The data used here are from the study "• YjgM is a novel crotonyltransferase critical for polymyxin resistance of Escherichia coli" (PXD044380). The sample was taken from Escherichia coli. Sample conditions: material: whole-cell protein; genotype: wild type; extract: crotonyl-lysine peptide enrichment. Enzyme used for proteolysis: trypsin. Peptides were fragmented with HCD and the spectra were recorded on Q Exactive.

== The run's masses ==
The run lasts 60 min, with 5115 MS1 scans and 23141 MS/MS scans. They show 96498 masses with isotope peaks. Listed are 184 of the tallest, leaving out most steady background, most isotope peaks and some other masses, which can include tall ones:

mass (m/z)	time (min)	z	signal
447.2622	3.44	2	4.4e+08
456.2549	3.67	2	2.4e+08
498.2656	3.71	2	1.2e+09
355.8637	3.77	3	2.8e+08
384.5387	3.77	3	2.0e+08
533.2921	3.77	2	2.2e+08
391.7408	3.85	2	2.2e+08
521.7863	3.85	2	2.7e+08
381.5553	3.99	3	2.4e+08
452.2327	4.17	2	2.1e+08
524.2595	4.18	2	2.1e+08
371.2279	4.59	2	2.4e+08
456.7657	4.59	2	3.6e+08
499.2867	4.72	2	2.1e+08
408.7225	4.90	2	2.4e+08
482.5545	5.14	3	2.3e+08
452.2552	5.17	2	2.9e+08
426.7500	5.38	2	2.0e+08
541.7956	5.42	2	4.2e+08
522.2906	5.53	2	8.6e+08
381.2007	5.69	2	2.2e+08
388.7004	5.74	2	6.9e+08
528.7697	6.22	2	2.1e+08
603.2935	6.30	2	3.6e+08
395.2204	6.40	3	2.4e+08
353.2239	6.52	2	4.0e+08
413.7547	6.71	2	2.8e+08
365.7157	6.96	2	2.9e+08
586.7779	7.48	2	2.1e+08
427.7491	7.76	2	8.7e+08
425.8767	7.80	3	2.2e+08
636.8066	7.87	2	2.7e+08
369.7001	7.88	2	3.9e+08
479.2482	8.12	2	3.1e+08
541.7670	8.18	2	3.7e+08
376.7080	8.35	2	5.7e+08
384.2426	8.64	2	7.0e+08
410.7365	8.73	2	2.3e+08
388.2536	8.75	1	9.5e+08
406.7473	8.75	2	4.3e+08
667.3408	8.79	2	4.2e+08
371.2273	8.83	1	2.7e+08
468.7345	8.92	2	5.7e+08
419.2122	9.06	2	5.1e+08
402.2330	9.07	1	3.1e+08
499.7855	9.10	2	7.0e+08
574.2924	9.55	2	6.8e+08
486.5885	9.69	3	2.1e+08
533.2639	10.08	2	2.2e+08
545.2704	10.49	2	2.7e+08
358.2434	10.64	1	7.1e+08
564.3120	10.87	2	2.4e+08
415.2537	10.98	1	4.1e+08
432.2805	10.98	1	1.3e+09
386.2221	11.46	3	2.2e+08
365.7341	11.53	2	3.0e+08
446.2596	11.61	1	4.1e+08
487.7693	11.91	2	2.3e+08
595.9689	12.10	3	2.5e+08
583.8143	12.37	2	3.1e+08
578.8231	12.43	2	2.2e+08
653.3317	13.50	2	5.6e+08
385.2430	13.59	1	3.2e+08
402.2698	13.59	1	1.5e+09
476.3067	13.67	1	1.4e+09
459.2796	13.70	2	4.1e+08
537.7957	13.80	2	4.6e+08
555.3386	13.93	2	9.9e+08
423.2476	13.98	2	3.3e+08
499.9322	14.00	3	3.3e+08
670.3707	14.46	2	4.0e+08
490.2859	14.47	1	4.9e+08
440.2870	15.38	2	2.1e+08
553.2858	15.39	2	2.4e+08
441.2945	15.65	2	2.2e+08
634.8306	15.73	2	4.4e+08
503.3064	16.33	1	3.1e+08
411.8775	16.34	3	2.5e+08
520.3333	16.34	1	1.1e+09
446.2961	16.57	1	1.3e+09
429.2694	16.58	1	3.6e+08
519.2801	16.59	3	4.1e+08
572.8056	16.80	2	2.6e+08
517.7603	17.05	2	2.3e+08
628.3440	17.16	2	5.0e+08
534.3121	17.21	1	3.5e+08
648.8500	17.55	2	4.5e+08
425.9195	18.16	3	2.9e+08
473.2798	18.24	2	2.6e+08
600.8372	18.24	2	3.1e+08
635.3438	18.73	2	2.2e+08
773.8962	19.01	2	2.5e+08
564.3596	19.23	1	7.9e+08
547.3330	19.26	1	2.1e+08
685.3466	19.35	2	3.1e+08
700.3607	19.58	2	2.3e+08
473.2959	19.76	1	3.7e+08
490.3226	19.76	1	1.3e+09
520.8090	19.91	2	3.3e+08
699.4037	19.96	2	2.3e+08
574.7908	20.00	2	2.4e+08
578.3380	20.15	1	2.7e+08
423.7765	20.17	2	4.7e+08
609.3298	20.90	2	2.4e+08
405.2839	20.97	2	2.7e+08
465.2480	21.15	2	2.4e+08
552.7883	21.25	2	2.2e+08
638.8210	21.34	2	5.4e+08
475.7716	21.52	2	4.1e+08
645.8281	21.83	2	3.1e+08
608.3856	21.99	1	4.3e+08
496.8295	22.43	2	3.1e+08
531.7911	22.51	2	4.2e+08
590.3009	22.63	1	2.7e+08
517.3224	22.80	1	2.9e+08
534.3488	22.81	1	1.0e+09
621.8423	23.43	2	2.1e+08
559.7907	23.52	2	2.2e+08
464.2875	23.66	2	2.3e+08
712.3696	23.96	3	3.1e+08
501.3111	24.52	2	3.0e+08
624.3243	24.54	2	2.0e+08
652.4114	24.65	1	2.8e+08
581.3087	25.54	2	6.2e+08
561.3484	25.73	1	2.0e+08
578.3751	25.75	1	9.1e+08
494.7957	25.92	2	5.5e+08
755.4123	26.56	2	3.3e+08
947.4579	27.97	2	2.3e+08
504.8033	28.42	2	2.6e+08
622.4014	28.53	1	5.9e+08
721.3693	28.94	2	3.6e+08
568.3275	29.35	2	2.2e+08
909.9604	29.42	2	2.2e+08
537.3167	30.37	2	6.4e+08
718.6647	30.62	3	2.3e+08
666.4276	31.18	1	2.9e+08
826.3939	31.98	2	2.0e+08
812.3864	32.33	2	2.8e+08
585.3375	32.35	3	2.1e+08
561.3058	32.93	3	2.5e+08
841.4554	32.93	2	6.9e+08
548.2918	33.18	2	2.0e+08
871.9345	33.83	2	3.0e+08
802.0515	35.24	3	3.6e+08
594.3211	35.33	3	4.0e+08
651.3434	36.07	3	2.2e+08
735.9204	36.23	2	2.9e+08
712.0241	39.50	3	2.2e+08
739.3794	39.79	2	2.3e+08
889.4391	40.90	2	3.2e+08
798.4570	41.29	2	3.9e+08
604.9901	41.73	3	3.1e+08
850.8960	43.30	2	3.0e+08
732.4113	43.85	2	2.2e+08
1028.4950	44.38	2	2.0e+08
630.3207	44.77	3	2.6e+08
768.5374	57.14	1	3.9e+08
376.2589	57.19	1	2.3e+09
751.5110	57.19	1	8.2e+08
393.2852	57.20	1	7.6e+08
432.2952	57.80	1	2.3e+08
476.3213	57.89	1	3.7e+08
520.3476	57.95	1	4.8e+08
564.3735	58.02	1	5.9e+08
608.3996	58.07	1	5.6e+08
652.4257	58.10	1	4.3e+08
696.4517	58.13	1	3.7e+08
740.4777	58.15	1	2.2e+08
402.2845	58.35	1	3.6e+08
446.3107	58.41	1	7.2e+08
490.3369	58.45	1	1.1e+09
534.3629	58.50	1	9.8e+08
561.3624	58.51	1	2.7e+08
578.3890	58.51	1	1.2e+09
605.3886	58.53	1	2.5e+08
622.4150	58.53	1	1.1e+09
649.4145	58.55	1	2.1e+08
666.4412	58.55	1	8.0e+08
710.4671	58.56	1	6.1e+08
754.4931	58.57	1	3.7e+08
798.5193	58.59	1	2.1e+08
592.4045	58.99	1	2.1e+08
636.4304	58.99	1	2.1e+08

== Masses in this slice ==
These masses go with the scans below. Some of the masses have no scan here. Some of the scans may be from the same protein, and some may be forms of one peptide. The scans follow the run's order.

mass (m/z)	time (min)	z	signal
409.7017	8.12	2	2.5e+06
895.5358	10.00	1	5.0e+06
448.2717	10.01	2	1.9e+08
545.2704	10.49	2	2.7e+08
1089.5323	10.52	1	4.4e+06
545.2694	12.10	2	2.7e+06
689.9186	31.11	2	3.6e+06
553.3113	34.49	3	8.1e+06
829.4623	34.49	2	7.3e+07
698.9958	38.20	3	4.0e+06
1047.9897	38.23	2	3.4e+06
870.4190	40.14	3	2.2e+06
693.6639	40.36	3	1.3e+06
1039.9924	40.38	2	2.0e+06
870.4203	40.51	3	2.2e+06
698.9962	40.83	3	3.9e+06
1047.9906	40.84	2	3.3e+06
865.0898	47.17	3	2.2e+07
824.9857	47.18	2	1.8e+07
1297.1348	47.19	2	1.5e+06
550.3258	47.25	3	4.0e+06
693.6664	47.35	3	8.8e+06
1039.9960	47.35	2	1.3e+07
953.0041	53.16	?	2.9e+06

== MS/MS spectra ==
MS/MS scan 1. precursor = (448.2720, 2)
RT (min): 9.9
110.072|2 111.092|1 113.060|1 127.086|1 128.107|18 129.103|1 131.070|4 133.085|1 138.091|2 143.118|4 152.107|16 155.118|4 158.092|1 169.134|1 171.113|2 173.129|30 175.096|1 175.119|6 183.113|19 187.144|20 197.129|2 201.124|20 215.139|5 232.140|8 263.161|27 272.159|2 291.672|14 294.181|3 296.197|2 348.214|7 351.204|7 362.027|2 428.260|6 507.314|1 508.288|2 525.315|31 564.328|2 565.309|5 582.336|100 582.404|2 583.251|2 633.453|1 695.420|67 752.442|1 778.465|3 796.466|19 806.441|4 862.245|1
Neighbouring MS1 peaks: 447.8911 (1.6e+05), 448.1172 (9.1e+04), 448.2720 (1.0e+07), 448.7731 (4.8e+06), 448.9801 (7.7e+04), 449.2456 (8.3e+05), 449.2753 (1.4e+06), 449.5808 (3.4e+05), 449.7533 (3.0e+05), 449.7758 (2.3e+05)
Assigned peaks: y1 175.119, y2 232.140, y3 428.260, y4 525.315, y4^2 263.161, y5 582.336, y5^2 291.672, y6 695.420, y6^2 348.214, y7 796.466, b2 201.124, y1-NH3 158.092, y4-NH3 508.288, y5-NH3 565.309, b2-H2O 183.113, b3-H2O 296.197, a2 173.129, int. LG-CO 143.118, int. LG 171.113, int. TL-CO 187.144, int. TL-H2O 197.129, int. TL 215.139, int. TLG 272.159, int. PK[Crotonyl] 294.181, int. GPK[Crotonyl] 351.204
Ranked matches:
1. VTLGPK[Crotonyl]GR [0.99]
Protein: Chaperonin GroEL (groEL, P0A6F7)

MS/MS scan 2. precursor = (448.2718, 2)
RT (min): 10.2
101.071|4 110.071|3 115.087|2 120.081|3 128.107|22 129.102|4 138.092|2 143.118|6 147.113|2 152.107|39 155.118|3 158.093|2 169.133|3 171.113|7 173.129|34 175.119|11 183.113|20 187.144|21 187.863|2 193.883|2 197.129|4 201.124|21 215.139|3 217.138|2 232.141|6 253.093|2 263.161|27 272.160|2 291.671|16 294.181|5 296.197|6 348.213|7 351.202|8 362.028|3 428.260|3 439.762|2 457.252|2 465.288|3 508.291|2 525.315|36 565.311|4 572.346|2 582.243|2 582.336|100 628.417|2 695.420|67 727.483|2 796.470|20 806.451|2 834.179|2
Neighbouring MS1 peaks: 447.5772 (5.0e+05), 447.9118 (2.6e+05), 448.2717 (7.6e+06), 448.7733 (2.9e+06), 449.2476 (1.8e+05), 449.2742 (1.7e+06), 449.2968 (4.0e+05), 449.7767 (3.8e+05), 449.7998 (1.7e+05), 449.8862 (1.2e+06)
Same precursor as scan 1 and at about the same time. Recurring here: that scan's y3, y4, y4^2, y5, y5^2, y6, y6^2 and y7.
Assigned peaks: y1 175.119, y2 232.141, y3 428.260, y4 525.315, y4^2 263.161, y5 582.336, y5^2 291.671, y6 695.420, y6^2 348.213, y7 796.470, b2 201.124, y1-NH3 158.093, y4-NH3 508.291, y5-NH3 565.311, b2-H2O 183.113, b3-H2O 296.197, a2 173.129, p-NH3^2 439.762, int. LG-CO 143.118, int. LG 171.113, int. TL-CO 187.144, int. TL-H2O 197.129, int. TL 215.139, int. TLG 272.160, int. PK[Crotonyl] 294.181, int. GPK[Crotonyl] 351.202
Ranked matches:
1. VTLGPK[Crotonyl]GR [0.99]
Protein: Chaperonin GroEL (groEL, P0A6F7)

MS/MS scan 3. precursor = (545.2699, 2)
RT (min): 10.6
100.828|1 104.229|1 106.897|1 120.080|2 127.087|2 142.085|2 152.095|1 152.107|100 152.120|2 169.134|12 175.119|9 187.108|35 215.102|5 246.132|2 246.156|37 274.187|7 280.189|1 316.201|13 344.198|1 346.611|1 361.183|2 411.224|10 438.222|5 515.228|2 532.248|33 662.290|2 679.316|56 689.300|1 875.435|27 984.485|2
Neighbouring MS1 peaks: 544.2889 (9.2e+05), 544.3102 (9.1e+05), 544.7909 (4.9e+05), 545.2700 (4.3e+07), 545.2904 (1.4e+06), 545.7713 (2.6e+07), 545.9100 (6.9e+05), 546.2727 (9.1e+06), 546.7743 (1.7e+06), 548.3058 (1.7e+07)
Assigned peaks: y1 175.119, y2 246.156, y3 361.183, y5 532.248, y6 679.316, y7 875.435, y7^2 438.222, b2 215.102, b3 411.224, y6-NH3 662.290, a2 187.108, int. K[Crotonyl]F-CO 316.201, int. K[Crotonyl]F 344.198, immonium F 120.080
Ranked matches:
1. DVK[Crotonyl]FGNDAR [0.99]
Protein: Chaperonin GroEL (groEL, P0A6F7)

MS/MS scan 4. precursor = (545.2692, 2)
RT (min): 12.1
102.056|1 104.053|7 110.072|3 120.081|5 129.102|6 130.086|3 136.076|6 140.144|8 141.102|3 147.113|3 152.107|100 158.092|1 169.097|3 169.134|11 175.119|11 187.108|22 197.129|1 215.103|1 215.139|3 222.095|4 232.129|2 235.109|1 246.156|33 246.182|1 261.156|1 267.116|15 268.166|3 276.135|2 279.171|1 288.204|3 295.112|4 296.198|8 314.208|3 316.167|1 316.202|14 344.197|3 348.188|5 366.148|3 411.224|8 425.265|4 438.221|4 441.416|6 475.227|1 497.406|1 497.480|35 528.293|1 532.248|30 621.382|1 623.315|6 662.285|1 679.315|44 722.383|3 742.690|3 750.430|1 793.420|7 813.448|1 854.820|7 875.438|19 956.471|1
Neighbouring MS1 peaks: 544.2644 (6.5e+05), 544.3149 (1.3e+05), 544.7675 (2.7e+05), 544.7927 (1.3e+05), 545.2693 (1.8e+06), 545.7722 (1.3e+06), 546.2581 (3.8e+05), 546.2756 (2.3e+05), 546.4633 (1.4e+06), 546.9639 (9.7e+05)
The same precursor as scan 3. Recurring here: scan 3's b2, b3, y1, y2, y5, y6, y7 and y7^2.
Assigned peaks: y1 175.119, y2 246.156, y4 475.227, y5 532.248, y6 679.315, y7 875.438, y7^2 438.221, b2 215.103, b3 411.224, y1-NH3 158.092, y6-NH3 662.285, a2 187.108, immonium F 120.081
Ranked matches:
1. DVK[Crotonyl]FGNDAR [0.99]
Protein: Chaperonin GroEL (groEL, P0A6F7)
Likely co-fragmented peptide: MYAVFQSGGK/2 at m/z 544.27, with y1 147.113, y3 261.156, b2 295.112, y4 348.188, b3 366.148, y6 623.315, y7 722.383, y8 793.420

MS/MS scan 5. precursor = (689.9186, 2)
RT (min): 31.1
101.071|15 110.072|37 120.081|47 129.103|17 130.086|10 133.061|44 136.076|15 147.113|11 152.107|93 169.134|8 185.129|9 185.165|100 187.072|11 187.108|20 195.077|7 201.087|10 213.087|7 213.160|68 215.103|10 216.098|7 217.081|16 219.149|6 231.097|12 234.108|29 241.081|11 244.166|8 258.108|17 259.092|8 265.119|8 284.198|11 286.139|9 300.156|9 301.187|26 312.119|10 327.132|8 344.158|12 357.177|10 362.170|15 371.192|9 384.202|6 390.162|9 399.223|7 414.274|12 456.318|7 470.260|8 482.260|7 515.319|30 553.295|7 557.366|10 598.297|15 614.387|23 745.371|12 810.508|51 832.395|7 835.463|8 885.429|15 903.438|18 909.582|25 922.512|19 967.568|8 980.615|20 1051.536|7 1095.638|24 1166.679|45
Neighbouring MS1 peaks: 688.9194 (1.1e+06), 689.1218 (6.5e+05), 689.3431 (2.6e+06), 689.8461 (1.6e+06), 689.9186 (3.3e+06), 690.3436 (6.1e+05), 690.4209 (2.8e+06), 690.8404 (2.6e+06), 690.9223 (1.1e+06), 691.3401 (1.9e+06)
Assigned peaks: y1 147.113, y2 244.166, y3 301.187, y4 414.274, y5 515.319, y6 614.387, y7 810.508, y8 909.582, y9 980.615, y10 1095.638, y11 1166.679, b2 213.160, b3 284.198, b4 399.223, b5 470.260, y1-H2O 129.103, y1-NH3 130.086, a2 185.165, int. LA 185.129, int. AD 187.072, int. ADA 258.108, int. DAV 286.139, int. LAD 300.156, int. ADAV 357.177, int. LADA 371.192, int. DAVK[Crotonyl] 482.260
Ranked matches:
1. VLADAVK[Crotonyl]VTLGPK [0.90]
Protein: Chaperonin GroEL (groEL, P0A6F7)

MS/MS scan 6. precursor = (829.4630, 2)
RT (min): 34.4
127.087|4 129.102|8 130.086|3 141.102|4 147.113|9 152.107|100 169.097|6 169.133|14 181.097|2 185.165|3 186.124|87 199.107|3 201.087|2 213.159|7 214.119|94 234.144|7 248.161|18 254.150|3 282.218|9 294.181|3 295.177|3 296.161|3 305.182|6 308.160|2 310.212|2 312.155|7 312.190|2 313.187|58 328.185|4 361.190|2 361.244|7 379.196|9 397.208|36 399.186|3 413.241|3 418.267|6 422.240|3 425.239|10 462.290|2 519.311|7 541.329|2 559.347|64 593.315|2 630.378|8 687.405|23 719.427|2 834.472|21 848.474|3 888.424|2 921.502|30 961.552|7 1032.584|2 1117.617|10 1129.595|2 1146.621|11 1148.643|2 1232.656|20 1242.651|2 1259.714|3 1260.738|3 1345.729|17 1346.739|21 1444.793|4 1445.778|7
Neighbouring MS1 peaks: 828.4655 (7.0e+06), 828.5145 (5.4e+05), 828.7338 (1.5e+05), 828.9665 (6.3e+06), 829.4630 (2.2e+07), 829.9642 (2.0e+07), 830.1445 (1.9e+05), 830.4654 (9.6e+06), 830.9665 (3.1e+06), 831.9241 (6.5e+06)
Assigned peaks: y1 147.113, y2 248.161, y3 361.244, y4 462.290, y5 559.347, y6 630.378, y7 687.405, y8 834.472, y9 921.502, y10 1117.617, y11 1232.656, y12 1345.729, y13 1444.793, b2 214.119, b3 313.187, y1-H2O 129.102, y1-NH3 130.086, y5-H2O 541.329, b3-H2O 295.177, b3-NH3 296.161, a2 186.124, int. AP-CO 141.102, int. AP 169.097, int. PT-H2O 181.097, int. VL-CO 185.165, int. PT 199.107, int. VL 213.159, int. PTI-H2O 294.181, int. DK[Crotonyl] 312.155, int. PTI 312.190, int. VLD 328.185, int. DK[Crotonyl]S 399.186, int. PTIT 413.241, int. LDK[Crotonyl] 425.239, y12+i 1346.739
Ranked matches:
1. NVVLDK[Crotonyl]SFGAPTITK [0.99]
Protein: Chaperonin GroEL (groEL, P0A6F7)

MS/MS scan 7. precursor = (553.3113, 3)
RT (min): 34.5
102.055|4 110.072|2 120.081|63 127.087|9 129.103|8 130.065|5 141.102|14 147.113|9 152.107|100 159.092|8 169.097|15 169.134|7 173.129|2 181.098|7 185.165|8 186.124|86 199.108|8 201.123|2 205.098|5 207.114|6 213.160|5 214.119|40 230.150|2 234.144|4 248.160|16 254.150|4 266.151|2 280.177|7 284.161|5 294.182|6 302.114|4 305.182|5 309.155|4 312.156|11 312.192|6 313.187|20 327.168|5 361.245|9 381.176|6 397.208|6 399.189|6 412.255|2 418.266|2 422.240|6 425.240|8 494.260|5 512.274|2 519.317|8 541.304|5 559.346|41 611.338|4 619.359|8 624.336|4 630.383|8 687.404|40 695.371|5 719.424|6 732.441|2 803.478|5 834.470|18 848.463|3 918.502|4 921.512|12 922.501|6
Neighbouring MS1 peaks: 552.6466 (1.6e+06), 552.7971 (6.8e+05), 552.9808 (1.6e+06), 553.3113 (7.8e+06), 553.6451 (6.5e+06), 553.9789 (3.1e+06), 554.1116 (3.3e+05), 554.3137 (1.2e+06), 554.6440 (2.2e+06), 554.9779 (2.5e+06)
Same neutral mass as scan 6, at another charge and at about the same time. The peaks in common include that scan's y1, y2, y3, y5, y6, y7, y8 and y9.
Assigned peaks: y1 147.113, y2 248.160, y3 361.245, y5 559.346, y5^2 280.177, y6 630.383, y7 687.404, y8 834.470, y9 921.512, b2 214.119, b3 313.187, b5 541.304, y1-H2O 129.103, y2-H2O 230.150, a2 186.124, int. AP-CO 141.102, int. AP 169.097, int. PT-H2O 181.098, int. VL-CO 185.165, int. PT 199.108, int. FG 205.098, int. VL 213.160, int. K[Crotonyl]S-H2O 266.151, int. K[Crotonyl]S 284.161, int. PTI-H2O 294.182, int. DK[Crotonyl] 312.156, int. PTI 312.192, int. GAPT 327.168, int. DK[Crotonyl]S-H2O 381.176, int. DK[Crotonyl]S 399.189, int. LDK[Crotonyl] 425.240, int. LDK[Crotonyl]S 512.274, immonium F 120.081
Ranked matches:
1. NVVLDK[Crotonyl]SFGAPTITK [0.99]
Protein: Chaperonin GroEL (groEL, P0A6F7)

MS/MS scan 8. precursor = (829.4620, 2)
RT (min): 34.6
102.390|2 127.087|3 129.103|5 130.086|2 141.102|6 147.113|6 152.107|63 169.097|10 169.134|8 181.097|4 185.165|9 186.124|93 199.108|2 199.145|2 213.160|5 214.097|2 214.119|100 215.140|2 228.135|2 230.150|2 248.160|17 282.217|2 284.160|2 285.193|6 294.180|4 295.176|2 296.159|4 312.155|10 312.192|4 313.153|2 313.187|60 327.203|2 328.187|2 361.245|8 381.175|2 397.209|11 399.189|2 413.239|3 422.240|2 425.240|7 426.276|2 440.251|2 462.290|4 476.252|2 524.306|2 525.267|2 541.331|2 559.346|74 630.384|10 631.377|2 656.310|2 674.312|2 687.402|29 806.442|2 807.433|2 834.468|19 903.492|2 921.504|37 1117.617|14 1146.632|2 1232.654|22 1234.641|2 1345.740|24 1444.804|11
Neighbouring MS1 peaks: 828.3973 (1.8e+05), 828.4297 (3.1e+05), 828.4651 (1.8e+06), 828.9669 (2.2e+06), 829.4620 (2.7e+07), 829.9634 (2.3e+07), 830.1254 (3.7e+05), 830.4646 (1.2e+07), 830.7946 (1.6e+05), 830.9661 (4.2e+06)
The same precursor as scan 6 and at about the same time. Recurring here: scan 6's y6, y7, y8, y9, y10, y11, y12 and y13.
Assigned peaks: y1 147.113, y2 248.160, y3 361.245, y4 462.290, y5 559.346, y6 630.384, y7 687.402, y8 834.468, y9 921.504, y10 1117.617, y11 1232.654, y12 1345.740, y13 1444.804, b2 214.119, b3 313.187, b4 426.276, y1-H2O 129.103, y1-NH3 130.086, y2-H2O 230.150, y5-H2O 541.331, y9-H2O 903.492, b3-H2O 295.176, b3-NH3 296.159, b7-H2O 806.442, b7-NH3 807.433, a2 186.124, a3 285.193, int. AP-CO 141.102, int. AP 169.097, int. PT-H2O 181.097, int. VL-CO 185.165, int. PT 199.108, int. VV 199.145, int. VL 213.160, int. TI 215.140, int. K[Crotonyl]S 284.160, int. PTI-H2O 294.180, int. DK[Crotonyl] 312.155, int. PTI 312.192, int. VLD 328.187, int. DK[Crotonyl]S-H2O 381.175, int. DK[Crotonyl]S 399.189, int. PTIT 413.239, int. LDK[Crotonyl] 425.240, int. VLDK[Crotonyl] 524.306
Ranked matches:
1. NVVLDK[Crotonyl]SFGAPTITK [0.99]
Protein: Chaperonin GroEL (groEL, P0A6F7)

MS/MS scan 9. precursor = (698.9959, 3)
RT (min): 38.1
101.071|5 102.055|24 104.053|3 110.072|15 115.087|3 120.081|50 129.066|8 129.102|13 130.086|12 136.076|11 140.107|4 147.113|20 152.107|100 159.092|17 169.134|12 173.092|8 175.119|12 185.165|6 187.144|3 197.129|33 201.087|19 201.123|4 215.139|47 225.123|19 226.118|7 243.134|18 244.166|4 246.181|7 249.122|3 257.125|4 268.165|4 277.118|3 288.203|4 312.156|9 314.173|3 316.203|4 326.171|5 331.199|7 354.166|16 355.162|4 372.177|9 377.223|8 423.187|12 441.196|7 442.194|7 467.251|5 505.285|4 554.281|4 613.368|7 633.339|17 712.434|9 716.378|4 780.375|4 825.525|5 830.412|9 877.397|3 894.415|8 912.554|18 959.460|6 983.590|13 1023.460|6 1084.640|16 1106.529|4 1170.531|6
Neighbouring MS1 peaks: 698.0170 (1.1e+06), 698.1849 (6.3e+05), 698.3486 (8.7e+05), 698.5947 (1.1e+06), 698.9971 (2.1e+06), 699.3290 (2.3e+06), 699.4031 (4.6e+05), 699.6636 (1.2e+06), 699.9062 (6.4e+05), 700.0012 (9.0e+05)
Assigned peaks: y1 147.113, y2 246.181, y3 377.223, y4 505.285, y6 633.339, y7 780.375, y8 894.415, y9 1023.460, y10 1170.531, b2 243.134, b3 372.177, y1-H2O 129.102, y1-NH3 130.086, y7-CH4SO 716.378, y8-NH3 877.397, y9-CH4SO 959.460, y10-CH4SO 1106.529, b2-H2O 225.123, b3-H2O 354.166, b4-H2O 467.251, a1 102.055, a2 215.139, int. GAQ 257.125, int. EDK[Crotonyl]-H2O 423.187, int. EDK[Crotonyl] 441.196, int. LEDK[Crotonyl] 554.281, immonium Q 101.071, immonium M 104.053, immonium F 120.081
Ranked matches:
1. EIELEDK[Crotonyl]FENM[Oxidation]GAQMVK [0.99]
Protein: Chaperonin GroEL (groEL, P0A6F7)

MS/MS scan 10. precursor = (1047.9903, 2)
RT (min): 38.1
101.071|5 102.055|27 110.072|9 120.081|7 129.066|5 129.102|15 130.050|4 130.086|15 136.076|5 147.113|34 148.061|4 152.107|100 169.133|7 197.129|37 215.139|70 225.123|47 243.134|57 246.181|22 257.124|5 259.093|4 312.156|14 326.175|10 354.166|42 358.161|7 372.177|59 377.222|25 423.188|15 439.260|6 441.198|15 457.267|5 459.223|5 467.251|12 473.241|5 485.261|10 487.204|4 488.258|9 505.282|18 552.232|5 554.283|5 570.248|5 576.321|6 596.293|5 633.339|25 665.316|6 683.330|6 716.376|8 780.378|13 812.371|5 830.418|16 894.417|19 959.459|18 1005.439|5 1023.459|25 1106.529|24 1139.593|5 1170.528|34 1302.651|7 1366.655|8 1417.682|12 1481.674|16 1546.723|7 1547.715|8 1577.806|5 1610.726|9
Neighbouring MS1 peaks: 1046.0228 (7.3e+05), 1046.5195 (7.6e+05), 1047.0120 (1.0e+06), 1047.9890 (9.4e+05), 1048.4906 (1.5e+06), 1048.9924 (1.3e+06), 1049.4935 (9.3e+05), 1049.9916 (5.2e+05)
The same neutral mass as scan 9, at another charge and at about the same time. Shared peaks include scan 9's y2, y3, y4, y6, y7, y8, y9 and y10.
Assigned peaks: y1 147.113, y2 246.181, y3 377.222, y4 505.282, y5 576.321, y6 633.339, y7 780.378, y8 894.417, y9 1023.459, y10 1170.528, y11 1366.655, y12 1481.674, y13 1610.726, b2 243.134, b3 372.177, b4 485.261, y1-H2O 129.102, y1-NH3 130.086, y4-NH3 488.258, y7-CH4SO 716.376, y8-CH4SO 830.418, y9-CH4SO 959.459, y10-CH4SO 1106.529, y11-CH4SO 1302.651, y12-CH4SO 1417.682, y13-CH4SO 1546.723, b2-H2O 225.123, b3-H2O 354.166, b4-H2O 467.251, b5-H2O 596.293, a1 102.055, a2 215.139, a4 457.267, int. GA 129.066, int. GAQ 257.124, int. DK[Crotonyl] 312.156, int. LED 358.161, int. EDK[Crotonyl]-H2O 423.188, int. EDK[Crotonyl] 441.198, int. DK[Crotonyl]F 459.223, int. K[Crotonyl]FE 473.241, int. ELED 487.204, int. LEDK[Crotonyl] 554.283, immonium Q 101.071, immonium F 120.081, y13-CH4SO+i 1547.715
Ranked matches:
1. EIELEDK[Crotonyl]FENM[Oxidation]GAQMVK [0.99]
Protein: Chaperonin GroEL (groEL, P0A6F7)

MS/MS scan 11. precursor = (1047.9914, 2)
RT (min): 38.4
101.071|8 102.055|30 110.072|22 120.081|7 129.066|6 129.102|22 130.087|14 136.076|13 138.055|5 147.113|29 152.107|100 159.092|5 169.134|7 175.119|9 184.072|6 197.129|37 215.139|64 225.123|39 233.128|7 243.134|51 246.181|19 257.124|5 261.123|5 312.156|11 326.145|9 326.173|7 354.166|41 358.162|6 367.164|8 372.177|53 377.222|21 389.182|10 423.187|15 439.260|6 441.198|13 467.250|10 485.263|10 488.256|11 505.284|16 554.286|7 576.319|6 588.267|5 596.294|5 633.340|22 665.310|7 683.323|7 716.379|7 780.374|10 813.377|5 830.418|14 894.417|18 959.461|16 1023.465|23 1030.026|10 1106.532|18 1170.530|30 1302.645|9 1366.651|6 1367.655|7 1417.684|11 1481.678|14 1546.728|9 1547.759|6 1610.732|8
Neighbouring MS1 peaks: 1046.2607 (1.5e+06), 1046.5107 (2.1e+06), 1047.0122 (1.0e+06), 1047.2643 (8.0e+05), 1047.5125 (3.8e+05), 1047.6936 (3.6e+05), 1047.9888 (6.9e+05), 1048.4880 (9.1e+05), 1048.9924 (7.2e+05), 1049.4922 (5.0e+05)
Same precursor as scan 10 and at about the same time. Shared peaks include scan 10's y6, y7, y8, y9, y10, y11, y12 and y13.
Assigned peaks: y1 147.113, y2 246.181, y3 377.222, y4 505.284, y5 576.319, y6 633.340, y7 780.374, y8 894.417, y9 1023.465, y10 1170.530, y11 1366.651, y12 1481.678, y13 1610.732, b2 243.134, b3 372.177, b4 485.263, y1-H2O 129.102, y1-NH3 130.087, y4-NH3 488.256, y7-CH4SO 716.379, y8-CH4SO 830.418, y9-CH4SO 959.461, y10-CH4SO 1106.532, y11-CH4SO 1302.645, y12-CH4SO 1417.684, y13-CH4SO 1546.728, b2-H2O 225.123, b3-H2O 354.166, b4-H2O 467.250, b5-H2O 596.294, a1 102.055, a2 215.139, int. GA 129.066, int. GAQ 257.124, int. DK[Crotonyl] 312.156, int. LED 358.162, int. EDK[Crotonyl]-H2O 423.187, int. EDK[Crotonyl] 441.198, int. LEDK[Crotonyl] 554.286, int. EDK[Crotonyl]F 588.267, immonium Q 101.071, immonium F 120.081, y11+i 1367.655
Ranked matches:
1. EIELEDK[Crotonyl]FENM[Oxidation]GAQMVK [0.99]
Protein: Chaperonin GroEL (groEL, P0A6F7)

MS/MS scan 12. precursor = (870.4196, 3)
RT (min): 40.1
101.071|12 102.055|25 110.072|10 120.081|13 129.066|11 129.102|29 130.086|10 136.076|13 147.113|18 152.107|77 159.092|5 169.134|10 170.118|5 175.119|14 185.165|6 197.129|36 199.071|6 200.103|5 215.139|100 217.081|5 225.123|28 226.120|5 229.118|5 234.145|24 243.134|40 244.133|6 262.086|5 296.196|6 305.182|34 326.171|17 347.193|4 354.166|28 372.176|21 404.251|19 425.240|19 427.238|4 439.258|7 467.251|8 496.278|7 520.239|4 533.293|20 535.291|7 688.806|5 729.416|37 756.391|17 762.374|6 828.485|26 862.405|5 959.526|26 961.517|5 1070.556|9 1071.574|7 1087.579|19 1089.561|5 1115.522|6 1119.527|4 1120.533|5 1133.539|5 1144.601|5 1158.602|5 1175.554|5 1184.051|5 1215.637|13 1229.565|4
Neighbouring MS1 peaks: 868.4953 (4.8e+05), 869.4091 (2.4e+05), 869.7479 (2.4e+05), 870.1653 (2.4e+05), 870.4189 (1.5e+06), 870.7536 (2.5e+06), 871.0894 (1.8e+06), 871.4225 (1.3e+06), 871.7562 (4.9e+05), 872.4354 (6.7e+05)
Compared with scan 11, this peptide measures about 514.27 Da heavier. The peaks in common include that scan's b2, b3 and y1.
Assigned peaks: y1 147.113, y2 234.145, y3 305.182, y4 404.251, y5 533.293, y6 729.416, y7 828.485, y8 959.526, y9 1087.579, y11 1215.637, y19^2 1119.527, y20^2 1184.051, b2 243.134, b3 372.176, b9 1133.539, y1-H2O 129.102, y1-NH3 130.086, y9-NH3 1070.556, y9-H2O^2 535.291, y20-NH3^2 1175.554, b2-H2O 225.123, b3-H2O 354.166, b4-H2O 467.251, b9-H2O 1115.522, b10-H2O 1229.565, b11-H2O^2 688.806, a1 102.055, a2 215.139, int. GA 129.066, int. AQ 200.103, int. EV 229.118, int. NM[Oxidation] 262.086, int. VK[Crotonyl] 296.196, int. K[Crotonyl]E 326.171, int. VK[Crotonyl]E 425.240, int. MVK[Crotonyl] 427.238, int. K[Crotonyl]EVA 496.278, int. EDKF 520.239, immonium Q 101.071, immonium F 120.081
Ranked matches:
1. EIELEDKFENM[Oxidation]GAQMVK[Crotonyl]EVASK [0.99]
Protein: Chaperonin GroEL (groEL, P0A6F7)

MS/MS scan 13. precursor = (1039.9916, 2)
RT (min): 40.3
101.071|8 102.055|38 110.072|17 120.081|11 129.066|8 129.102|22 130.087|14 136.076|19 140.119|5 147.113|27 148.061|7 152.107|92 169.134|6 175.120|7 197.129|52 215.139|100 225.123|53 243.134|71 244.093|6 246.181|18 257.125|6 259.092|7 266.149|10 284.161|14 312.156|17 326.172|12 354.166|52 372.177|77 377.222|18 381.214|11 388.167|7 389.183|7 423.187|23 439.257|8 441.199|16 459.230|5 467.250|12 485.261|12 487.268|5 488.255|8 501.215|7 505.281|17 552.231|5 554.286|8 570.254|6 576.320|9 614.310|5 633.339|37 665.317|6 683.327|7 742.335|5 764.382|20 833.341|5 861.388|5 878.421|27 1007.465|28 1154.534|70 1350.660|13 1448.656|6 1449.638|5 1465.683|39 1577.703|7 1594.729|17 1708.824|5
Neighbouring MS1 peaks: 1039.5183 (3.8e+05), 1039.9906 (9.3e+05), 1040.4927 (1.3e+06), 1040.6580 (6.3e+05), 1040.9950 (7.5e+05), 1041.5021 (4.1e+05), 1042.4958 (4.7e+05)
Relative to scan 9, the neutral mass is about 16.00 Da lighter. Recurring here: scan 9's b2, b3, y1, y2, y3, y4 and y6. Moved by the same mass: that scan's y7 to 764.382, y8 to 878.421, y9 to 1007.465, y10 to 1154.534.
Assigned peaks: y1 147.113, y2 246.181, y3 377.222, y4 505.281, y5 576.320, y6 633.339, y7 764.382, y8 878.421, y9 1007.465, y10 1154.534, y11 1350.660, y12 1465.683, y13 1594.729, b2 243.134, b3 372.177, b4 485.261, b5 614.310, y1-H2O 129.102, y1-NH3 130.087, y4-H2O 487.268, y4-NH3 488.255, y12-NH3 1448.656, y13-NH3 1577.703, b2-H2O 225.123, b3-H2O 354.166, b4-H2O 467.250, a1 102.055, a2 215.139, int. GA 129.066, int. EN 244.093, int. GAQ 257.125, int. DK[Crotonyl]-CO 284.161, int. DK[Crotonyl] 312.156, int. MGAQ 388.167, int. EDK[Crotonyl]-H2O 423.187, int. EDK[Crotonyl] 441.199, int. LEDK[Crotonyl] 554.286, immonium Q 101.071, immonium F 120.081
Ranked matches:
1. EIELEDK[Crotonyl]FENMGAQMVK [0.99]
Protein: Chaperonin GroEL (groEL, P0A6F7)

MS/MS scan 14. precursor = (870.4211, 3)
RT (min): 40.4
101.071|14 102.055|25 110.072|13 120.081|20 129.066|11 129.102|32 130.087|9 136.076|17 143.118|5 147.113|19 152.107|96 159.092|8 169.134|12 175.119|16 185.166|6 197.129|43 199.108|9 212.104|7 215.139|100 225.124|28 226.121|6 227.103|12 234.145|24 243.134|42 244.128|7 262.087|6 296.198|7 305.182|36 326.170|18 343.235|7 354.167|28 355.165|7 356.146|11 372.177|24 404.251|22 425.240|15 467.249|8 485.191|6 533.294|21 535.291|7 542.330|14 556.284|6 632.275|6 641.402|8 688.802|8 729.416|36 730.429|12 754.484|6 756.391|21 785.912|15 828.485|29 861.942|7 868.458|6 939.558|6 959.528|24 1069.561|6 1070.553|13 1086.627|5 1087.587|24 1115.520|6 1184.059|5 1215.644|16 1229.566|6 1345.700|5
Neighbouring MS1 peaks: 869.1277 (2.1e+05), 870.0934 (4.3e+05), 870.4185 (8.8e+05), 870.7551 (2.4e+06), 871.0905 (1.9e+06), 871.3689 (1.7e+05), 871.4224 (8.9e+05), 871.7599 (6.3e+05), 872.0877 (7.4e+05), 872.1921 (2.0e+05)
Same precursor as scan 12 and at about the same time. Recurring here: that scan's y4, y5, y6, y7, y8, y9, y11 and y20^2.
Assigned peaks: y1 147.113, y2 234.145, y3 305.182, y4 404.251, y5 533.294, y6 729.416, y7 828.485, y8 959.528, y9 1087.587, y11 1215.644, y20^2 1184.059, b2 243.134, b3 372.177, y1-H2O 129.102, y1-NH3 130.087, y9-NH3 1070.553, y9-H2O^2 535.291, b2-H2O 225.124, b3-H2O 354.167, b4-H2O 467.249, b9-H2O 1115.520, b10-H2O 1229.566, b11-H2O^2 688.802, a1 102.055, a2 215.139, int. GA 129.066, int. DK 244.128, int. NM[Oxidation] 262.087, int. VK[Crotonyl] 296.198, int. K[Crotonyl]E 326.170, int. VK[Crotonyl]E 425.240, int. MVK[Crotonyl]E 556.284, immonium Q 101.071, immonium F 120.081
Ranked matches:
1. EIELEDKFENM[Oxidation]GAQMVK[Crotonyl]EVASK [0.99]
Protein: Chaperonin GroEL (groEL, P0A6F7)

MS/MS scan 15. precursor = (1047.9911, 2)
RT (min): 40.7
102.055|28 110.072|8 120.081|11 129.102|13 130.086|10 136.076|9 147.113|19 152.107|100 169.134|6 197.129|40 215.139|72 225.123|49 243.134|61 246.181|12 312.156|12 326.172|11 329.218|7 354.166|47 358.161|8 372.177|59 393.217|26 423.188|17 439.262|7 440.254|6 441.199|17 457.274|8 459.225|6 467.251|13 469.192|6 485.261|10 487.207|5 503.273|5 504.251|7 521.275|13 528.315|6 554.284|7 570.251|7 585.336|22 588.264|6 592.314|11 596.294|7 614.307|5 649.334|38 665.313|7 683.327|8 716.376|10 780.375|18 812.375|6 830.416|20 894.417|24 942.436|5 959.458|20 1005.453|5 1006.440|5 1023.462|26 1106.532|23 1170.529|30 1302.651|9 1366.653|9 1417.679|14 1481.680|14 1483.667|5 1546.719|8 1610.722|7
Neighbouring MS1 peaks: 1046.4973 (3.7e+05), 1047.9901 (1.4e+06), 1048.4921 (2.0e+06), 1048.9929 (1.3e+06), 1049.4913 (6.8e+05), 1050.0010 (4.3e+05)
The same precursor as scan 11, but 2 min later. A modification may sit on another residue here, which would move the fragments between the two sites. Shared peaks include that scan's y2, y7, y8, y9, y10, y11, y12 and y13.
Assigned peaks: y1 147.113, y2 246.181, y3 393.217, y4 521.275, y5 592.314, y6 649.334, y7 780.375, y8 894.417, y9 1023.462, y10 1170.529, y11 1366.653, y12 1481.680, y13 1610.722, b2 243.134, b3 372.177, b4 485.261, b5 614.307, y1-H2O 129.102, y1-NH3 130.086, y3-CH4SO 329.218, y4-CH4SO 457.274, y4-NH3 504.251, y5-CH4SO 528.315, y6-CH4SO 585.336, y7-CH4SO 716.376, y8-CH4SO 830.416, y9-CH4SO 959.458, y9-H2O 1005.453, y9-NH3 1006.440, y10-CH4SO 1106.532, y11-CH4SO 1302.651, y12-CH4SO 1417.679, y13-CH4SO 1546.719, b2-H2O 225.123, b3-H2O 354.166, b4-H2O 467.251, b5-H2O 596.294, a1 102.055, a2 215.139, int. DK[Crotonyl] 312.156, int. LED 358.161, int. EDK[Crotonyl]-H2O 423.188, int. EDK[Crotonyl] 441.199, int. DK[Crotonyl]F 459.225, int. ELED 487.207, int. LEDK[Crotonyl] 554.284, int. EDK[Crotonyl]F 588.264, immonium F 120.081
Ranked matches:
1. EIELEDK[Crotonyl]FENMGAQM[Oxidation]VK [0.99]
Protein: Chaperonin GroEL (groEL, P0A6F7)

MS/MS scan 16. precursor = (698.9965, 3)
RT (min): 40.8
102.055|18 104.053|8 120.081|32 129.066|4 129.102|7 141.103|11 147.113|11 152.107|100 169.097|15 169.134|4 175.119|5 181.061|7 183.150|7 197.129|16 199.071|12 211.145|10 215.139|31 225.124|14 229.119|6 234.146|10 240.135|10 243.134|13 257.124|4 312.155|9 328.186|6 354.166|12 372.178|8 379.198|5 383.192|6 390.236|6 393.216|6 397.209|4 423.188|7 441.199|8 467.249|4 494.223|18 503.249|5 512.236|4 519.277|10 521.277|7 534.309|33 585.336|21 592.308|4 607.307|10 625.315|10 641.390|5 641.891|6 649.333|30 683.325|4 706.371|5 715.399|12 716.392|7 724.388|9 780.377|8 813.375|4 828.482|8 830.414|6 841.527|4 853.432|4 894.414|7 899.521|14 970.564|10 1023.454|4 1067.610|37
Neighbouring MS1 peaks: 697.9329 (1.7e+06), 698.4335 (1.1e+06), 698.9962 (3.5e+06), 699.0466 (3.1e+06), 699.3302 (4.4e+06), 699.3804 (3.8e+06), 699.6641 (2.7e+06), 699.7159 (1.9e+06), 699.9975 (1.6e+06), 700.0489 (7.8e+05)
The same neutral mass as scan 15, at another charge and at about the same time. The peaks in common include scan 15's y1, y3, y4, y5, y6, y7, y8 and y9.
Assigned peaks: y1 147.113, y3 393.216, y4 521.277, y5 592.308, y6 649.333, y7 780.377, y8 894.414, y9 1023.454, y9^2 512.236, b2 243.134, b3 372.178, y1-H2O 129.102, y6-CH4SO 585.336, y8-CH4SO 830.414, b2-H2O 225.124, b3-H2O 354.166, b4-H2O 467.249, a1 102.055, a2 215.139, int. GAQ 257.124, int. EDK[Crotonyl]-H2O 423.188, int. EDK[Crotonyl] 441.199, immonium M 104.053, immonium F 120.081
Ranked matches:
1. EIELEDK[Crotonyl]FENMGAQM[Oxidation]VK [0.99]
Protein: Chaperonin GroEL (groEL, P0A6F7)

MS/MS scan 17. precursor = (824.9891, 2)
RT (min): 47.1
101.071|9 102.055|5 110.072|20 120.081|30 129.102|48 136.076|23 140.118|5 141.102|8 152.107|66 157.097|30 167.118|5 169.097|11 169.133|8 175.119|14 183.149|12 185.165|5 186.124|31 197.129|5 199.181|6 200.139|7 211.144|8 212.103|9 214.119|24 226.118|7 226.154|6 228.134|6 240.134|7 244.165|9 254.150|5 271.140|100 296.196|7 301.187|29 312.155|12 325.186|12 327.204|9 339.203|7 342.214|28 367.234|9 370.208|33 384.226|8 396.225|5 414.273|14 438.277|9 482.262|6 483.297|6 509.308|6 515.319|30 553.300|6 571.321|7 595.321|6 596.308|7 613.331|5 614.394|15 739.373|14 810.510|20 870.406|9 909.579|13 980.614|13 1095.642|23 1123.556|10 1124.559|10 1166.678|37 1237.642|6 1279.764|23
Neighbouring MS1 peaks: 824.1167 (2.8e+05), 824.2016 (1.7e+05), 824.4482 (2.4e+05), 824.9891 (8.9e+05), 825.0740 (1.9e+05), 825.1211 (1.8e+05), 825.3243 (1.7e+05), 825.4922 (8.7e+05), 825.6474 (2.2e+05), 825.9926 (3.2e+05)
Against scan 5, this peptide measures about 270.14 Da heavier. Recurring here: scan 5's y4, y5, y6, y7, y8, y9, y10 and y11. Moved by the same mass: scan 5's b2 to 483.297 (b5 here).
Assigned peaks: y2 244.165, y3 301.187, y4 414.273, y5 515.319, y6 614.394, y7 810.510, y8 909.579, y9 980.614, y10 1095.642, y11 1166.678, y12 1279.764, b2 157.097, b3 271.140, b4 370.208, b5 483.297, y2-H2O 226.154, a2 129.102, a4 342.214, int. VN-CO 186.124, int. VN 214.119, int. VK[Crotonyl] 296.196, int. NVL 327.204, int. AVK[Crotonyl] 367.234, int. DAVK[Crotonyl] 482.262
Ranked matches:
1. GVNVLADAVK[Crotonyl]VTLGPK [0.99]
Protein: Chaperonin GroEL (groEL, P0A6F7)

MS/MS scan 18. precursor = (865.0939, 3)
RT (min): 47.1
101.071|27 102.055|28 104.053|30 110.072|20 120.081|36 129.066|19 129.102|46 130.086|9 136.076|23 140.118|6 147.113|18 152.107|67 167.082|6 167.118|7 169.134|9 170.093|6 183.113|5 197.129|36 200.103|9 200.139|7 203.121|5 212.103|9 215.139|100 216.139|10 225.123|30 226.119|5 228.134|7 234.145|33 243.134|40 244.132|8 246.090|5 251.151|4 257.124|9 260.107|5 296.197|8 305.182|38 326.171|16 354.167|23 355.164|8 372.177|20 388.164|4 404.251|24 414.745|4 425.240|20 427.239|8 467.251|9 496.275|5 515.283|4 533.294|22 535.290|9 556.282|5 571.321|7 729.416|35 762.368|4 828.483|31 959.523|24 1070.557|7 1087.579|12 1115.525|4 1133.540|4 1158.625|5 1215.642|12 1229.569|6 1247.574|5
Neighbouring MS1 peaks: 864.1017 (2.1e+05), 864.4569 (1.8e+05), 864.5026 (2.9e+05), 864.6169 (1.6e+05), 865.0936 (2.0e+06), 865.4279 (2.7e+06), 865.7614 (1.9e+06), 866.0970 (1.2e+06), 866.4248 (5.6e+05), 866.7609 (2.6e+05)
Compared with scan 12, the neutral mass is about 15.98 Da lighter. The peaks in common include that scan's y3, y4, y5, y6, y7, y8, y9 and y11.
Assigned peaks: y1 147.113, y2 234.145, y3 305.182, y4 404.251, y5 533.294, y6 729.416, y7 828.483, y7^2 414.745, y8 959.523, y9 1087.579, y10 1158.625, y11 1215.642, b2 243.134, b3 372.177, b9 1133.540, b10 1247.574, y1-H2O 129.102, y1-NH3 130.086, y5-H2O 515.283, y9-NH3 1070.557, y9-H2O^2 535.290, b2-H2O 225.123, b3-H2O 354.167, b4-H2O 467.251, b9-H2O 1115.525, b10-H2O 1229.569, a1 102.055, a2 215.139, int. GA 129.066, int. AQ 200.103, int. NM 246.090, int. GAQ 257.124, int. QM 260.107, int. VK[Crotonyl] 296.197, int. K[Crotonyl]E 326.171, int. MGAQ 388.164, int. VK[Crotonyl]E 425.240, int. MVK[Crotonyl] 427.239, int. K[Crotonyl]EVA 496.275, int. MVK[Crotonyl]E 556.282, immonium Q 101.071, immonium M 104.053, immonium F 120.081
Ranked matches:
1. EIELEDKFENMGAQMVK[Crotonyl]EVASK [0.90]
Protein: Chaperonin GroEL (groEL, P0A6F7)

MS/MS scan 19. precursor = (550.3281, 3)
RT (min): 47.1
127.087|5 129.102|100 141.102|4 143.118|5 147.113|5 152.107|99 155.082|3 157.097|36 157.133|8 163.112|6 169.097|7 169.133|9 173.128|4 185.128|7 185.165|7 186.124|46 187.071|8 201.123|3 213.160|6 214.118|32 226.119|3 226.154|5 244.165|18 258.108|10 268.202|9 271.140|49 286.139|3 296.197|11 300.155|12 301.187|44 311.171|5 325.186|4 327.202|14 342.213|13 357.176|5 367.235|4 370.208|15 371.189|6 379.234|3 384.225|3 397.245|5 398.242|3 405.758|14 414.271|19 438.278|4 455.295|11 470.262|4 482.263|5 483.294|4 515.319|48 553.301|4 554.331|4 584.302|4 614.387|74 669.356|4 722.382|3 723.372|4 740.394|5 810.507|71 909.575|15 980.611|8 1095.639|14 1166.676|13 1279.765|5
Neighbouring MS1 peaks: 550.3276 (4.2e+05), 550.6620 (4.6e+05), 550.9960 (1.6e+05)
Same neutral mass as scan 17, in a different charge state and at about the same time. The peaks in common include that scan's y5, y6, y7, y8, y9, y10, y11 and y12.
Assigned peaks: y1 147.113, y2 244.165, y3 301.187, y4 414.271, y5 515.319, y6 614.387, y7 810.507, y7^2 405.758, y8 909.575, y8^2 455.295, y9 980.611, y10 1095.639, y11 1166.676, y12 1279.765, b2 157.097, b3 271.140, b4 370.208, b5 483.294, b6 554.331, b7 669.356, b8 740.394, y2-H2O 226.154, y4-NH3 397.245, b8-H2O 722.382, b8-NH3 723.372, a2 129.102, a4 342.213, int. GP-CO 127.087, int. GP 155.082, int. LA-CO 157.133, int. VT-CO 173.128, int. LA 185.128, int. VL-CO 185.165, int. VN-CO 186.124, int. AD 187.071, int. VT 201.123, int. VL 213.160, int. VN 214.118, int. ADA 258.108, int. VK[Crotonyl]-CO 268.202, int. DAV 286.139, int. VK[Crotonyl] 296.197, int. LAD 300.155, int. NVL 327.202, int. ADAV 357.176, int. AVK[Crotonyl] 367.235, int. NVLA 398.242, int. DAVK[Crotonyl] 482.263
Ranked matches:
1. GVNVLADAVK[Crotonyl]VTLGPK [0.99]
Protein: Chaperonin GroEL (groEL, P0A6F7)

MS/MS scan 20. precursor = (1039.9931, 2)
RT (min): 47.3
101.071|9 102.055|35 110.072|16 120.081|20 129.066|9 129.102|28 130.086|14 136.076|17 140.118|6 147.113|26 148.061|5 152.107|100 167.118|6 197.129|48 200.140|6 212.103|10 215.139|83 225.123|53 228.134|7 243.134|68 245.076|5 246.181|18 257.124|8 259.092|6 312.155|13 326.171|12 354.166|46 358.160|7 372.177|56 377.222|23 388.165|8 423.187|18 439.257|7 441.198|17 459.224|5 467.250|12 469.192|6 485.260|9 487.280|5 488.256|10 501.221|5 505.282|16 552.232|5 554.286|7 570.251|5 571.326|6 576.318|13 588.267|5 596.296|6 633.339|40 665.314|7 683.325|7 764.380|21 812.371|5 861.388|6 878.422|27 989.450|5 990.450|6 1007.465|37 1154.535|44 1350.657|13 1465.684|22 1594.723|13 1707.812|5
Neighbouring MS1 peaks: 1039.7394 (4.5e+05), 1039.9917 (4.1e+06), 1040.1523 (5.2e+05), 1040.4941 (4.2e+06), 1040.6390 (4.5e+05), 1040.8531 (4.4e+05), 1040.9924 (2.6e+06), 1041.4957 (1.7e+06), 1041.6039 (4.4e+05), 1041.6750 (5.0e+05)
Same precursor as scan 13, but 7 min later. The peaks in common include scan 13's y6, y7, y8, y9, y10, y11, y12 and y13.
Assigned peaks: y1 147.113, y2 246.181, y3 377.222, y4 505.282, y5 576.318, y6 633.339, y7 764.380, y8 878.422, y9 1007.465, y10 1154.535, y11 1350.657, y12 1465.684, y13 1594.723, y14 1707.812, b2 243.134, b3 372.177, b4 485.260, y1-H2O 129.102, y1-NH3 130.086, y4-NH3 488.256, y8-NH3 861.388, y9-H2O 989.450, b2-H2O 225.123, b3-H2O 354.166, b4-H2O 467.250, b5-H2O 596.296, a1 102.055, a2 215.139, int. GA 129.066, int. ED 245.076, int. GAQ 257.124, int. DK[Crotonyl] 312.155, int. LED 358.160, int. MGAQ 388.165, int. EDK[Crotonyl]-H2O 423.187, int. EDK[Crotonyl] 441.198, int. DK[Crotonyl]F 459.224, int. LEDK[Crotonyl] 554.286, int. EDK[Crotonyl]F 588.267, immonium Q 101.071, immonium F 120.081, y9-H2O+i 990.450
Ranked matches:
1. EIELEDK[Crotonyl]FENMGAQMVK [0.99]
Protein: Chaperonin GroEL (groEL, P0A6F7)

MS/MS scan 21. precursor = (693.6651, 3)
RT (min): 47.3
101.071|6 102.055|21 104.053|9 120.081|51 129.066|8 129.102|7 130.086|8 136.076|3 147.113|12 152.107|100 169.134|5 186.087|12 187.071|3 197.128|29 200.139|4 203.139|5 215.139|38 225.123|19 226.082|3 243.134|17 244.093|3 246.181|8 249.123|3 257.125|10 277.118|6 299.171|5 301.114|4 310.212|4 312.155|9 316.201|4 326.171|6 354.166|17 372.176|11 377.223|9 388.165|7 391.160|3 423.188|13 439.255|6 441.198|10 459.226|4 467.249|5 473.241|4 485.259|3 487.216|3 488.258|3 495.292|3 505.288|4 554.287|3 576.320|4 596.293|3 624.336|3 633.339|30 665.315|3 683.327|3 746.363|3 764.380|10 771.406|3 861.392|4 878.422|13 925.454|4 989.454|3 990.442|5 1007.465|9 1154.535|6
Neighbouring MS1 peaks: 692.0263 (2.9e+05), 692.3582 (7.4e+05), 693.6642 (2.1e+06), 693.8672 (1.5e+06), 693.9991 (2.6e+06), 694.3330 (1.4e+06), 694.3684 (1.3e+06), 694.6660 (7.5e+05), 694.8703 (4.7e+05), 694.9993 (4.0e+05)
Same neutral mass as scan 20, at another charge and at about the same time. Recurring here: that scan's y2, y3, y5, y6, y7, y8, y9 and y10.
Assigned peaks: y1 147.113, y2 246.181, y3 377.223, y5 576.320, y6 633.339, y7 764.380, y8 878.422, y9 1007.465, y10 1154.535, b2 243.134, b3 372.176, b4 485.259, b7 925.454, y1-H2O 129.102, y1-NH3 130.086, y4-NH3 488.258, y8-NH3 861.392, y9-H2O 989.454, y9-NH3 990.442, b2-H2O 225.123, b3-H2O 354.166, b4-H2O 467.249, b5-H2O 596.293, a1 102.055, a2 215.139, int. GA 129.066, int. EN-H2O 226.082, int. EN 244.093, int. FE-CO 249.123, int. GAQ 257.125, int. FE 277.118, int. DK[Crotonyl] 312.155, int. MGAQ 388.165, int. FEN 391.160, int. EDK[Crotonyl]-H2O 423.188, int. EDK[Crotonyl] 441.198, int. DK[Crotonyl]F 459.226, int. K[Crotonyl]FE 473.241, immonium Q 101.071, immonium M 104.053, immonium F 120.081
Ranked matches:
1. EIELEDK[Crotonyl]FENMGAQMVK [0.99]
Protein: Chaperonin GroEL (groEL, P0A6F7)

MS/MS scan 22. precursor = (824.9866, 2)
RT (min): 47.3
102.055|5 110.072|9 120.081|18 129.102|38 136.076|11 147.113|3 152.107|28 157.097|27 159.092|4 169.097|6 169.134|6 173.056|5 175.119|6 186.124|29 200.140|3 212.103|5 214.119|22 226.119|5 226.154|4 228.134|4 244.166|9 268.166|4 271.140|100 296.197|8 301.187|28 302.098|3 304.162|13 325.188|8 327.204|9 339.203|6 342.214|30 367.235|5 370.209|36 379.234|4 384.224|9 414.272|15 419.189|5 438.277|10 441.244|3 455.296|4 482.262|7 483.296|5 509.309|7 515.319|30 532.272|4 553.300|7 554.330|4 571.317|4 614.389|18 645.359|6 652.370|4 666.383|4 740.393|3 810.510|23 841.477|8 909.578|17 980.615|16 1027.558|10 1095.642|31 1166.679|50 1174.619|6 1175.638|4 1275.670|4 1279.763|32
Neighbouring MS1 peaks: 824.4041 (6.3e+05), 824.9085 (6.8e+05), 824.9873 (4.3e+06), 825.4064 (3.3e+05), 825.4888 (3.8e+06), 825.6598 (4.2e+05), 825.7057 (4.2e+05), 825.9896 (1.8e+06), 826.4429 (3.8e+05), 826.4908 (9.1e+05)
The same neutral mass as scan 19, at another charge and at about the same time. Shared peaks include scan 19's y6, y7, y8, y8^2, y9, y10, y11 and y12.
Assigned peaks: y1 147.113, y2 244.166, y3 301.187, y4 414.272, y5 515.319, y6 614.389, y7 810.510, y8 909.578, y8^2 455.296, y9 980.615, y10 1095.642, y11 1166.679, y12 1279.763, b2 157.097, b3 271.140, b4 370.209, b5 483.296, b6 554.330, b8 740.393, y2-H2O 226.154, b13-NH3^2 666.383, a2 129.102, a4 342.214, int. VN-CO 186.124, int. VN 214.119, int. LGP 268.166, int. VK[Crotonyl] 296.197, int. NVL 327.204, int. AVK[Crotonyl] 367.235, int. DAVK[Crotonyl] 482.262
Ranked matches:
1. GVNVLADAVK[Crotonyl]VTLGPK [0.99]
Protein: Chaperonin GroEL (groEL, P0A6F7)

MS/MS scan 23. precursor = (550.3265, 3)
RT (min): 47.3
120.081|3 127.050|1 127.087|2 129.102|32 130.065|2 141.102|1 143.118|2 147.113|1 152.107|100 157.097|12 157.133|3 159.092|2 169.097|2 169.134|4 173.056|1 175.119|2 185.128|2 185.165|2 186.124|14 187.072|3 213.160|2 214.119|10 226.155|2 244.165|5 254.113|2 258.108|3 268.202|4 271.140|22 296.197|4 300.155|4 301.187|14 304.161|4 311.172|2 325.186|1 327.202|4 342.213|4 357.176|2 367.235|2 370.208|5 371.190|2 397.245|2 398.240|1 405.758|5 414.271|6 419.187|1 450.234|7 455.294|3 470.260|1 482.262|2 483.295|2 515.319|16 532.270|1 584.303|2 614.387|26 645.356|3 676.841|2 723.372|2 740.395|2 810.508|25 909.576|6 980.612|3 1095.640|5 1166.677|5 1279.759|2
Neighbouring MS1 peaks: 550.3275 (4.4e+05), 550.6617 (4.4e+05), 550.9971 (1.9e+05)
The same neutral mass as scan 22, in a different charge state and at about the same time. Shared peaks include scan 22's y6, y7, y8, y8^2, y9, y10, y11 and y12.
Assigned peaks: y1 147.113, y2 244.165, y3 301.187, y4 414.271, y5 515.319, y6 614.387, y7 810.508, y7^2 405.758, y8 909.576, y8^2 455.294, y9 980.612, y10 1095.640, y11 1166.677, y12 1279.759, b2 157.097, b3 271.140, b4 370.208, b5 483.295, b8 740.395, y2-H2O 226.155, y4-NH3 397.245, b3-NH3 254.113, b8-NH3 723.372, a2 129.102, a4 342.213, int. LA-CO 157.133, int. LA 185.128, int. VL-CO 185.165, int. VN-CO 186.124, int. AD 187.072, int. VL 213.160, int. VN 214.119, int. ADA 258.108, int. VK[Crotonyl]-CO 268.202, int. VK[Crotonyl] 296.197, int. LAD 300.155, int. NVL 327.202, int. ADAV 357.176, int. AVK[Crotonyl] 367.235, int. LADA 371.190, int. NVLA 398.240, int. DAVK[Crotonyl] 482.262
Ranked matches:
1. GVNVLADAVK[Crotonyl]VTLGPK [0.99]
Protein: Chaperonin GroEL (groEL, P0A6F7)

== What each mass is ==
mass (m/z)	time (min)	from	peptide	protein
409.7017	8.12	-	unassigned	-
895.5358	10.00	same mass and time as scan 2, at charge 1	VTLGPK[Crotonyl]GR	groEL
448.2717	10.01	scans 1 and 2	VTLGPK[Crotonyl]GR	groEL
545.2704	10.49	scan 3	DVK[Crotonyl]FGNDAR	groEL
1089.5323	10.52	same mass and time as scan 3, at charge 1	DVK[Crotonyl]FGNDAR	groEL
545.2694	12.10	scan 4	DVK[Crotonyl]FGNDAR	groEL
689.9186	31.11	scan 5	VLADAVK[Crotonyl]VTLGPK	groEL
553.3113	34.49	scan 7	NVVLDK[Crotonyl]SFGAPTITK	groEL
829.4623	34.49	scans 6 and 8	NVVLDK[Crotonyl]SFGAPTITK	groEL
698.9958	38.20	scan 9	EIELEDK[Crotonyl]FENM[Oxidation]GAQMVK	groEL
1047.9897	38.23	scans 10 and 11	EIELEDK[Crotonyl]FENM[Oxidation]GAQMVK	groEL
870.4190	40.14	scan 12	EIELEDKFENM[Oxidation]GAQMVK[Crotonyl]EVASK	groEL
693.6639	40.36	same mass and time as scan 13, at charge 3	EIELEDK[Crotonyl]FENMGAQMVK	groEL
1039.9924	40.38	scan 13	EIELEDK[Crotonyl]FENMGAQMVK	groEL
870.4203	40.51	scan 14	EIELEDKFENM[Oxidation]GAQMVK[Crotonyl]EVASK	groEL
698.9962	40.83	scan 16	EIELEDK[Crotonyl]FENMGAQM[Oxidation]VK	groEL
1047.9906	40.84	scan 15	EIELEDK[Crotonyl]FENMGAQM[Oxidation]VK	groEL
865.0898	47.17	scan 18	EIELEDKFENMGAQMVK[Crotonyl]EVASK	groEL
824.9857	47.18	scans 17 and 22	GVNVLADAVK[Crotonyl]VTLGPK	groEL
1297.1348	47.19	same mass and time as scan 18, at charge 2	EIELEDKFENMGAQMVK[Crotonyl]EVASK	groEL
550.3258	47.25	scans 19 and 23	GVNVLADAVK[Crotonyl]VTLGPK	groEL
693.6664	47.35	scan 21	EIELEDK[Crotonyl]FENMGAQMVK	groEL
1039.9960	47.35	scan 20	EIELEDK[Crotonyl]FENMGAQMVK	groEL
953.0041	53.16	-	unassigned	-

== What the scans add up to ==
- Scans 1, 2, 3, 4, 5, 6, 7, 8, 9, 10, 11, 12, 13, 14, 15, 16, 17, 18, 19, 20, 21, 22 and 23: 7 peptides of Chaperonin GroEL (groEL, P0A6F7). These scans cover residues 5-13, 19-51 and 59-80 of its 548 residues.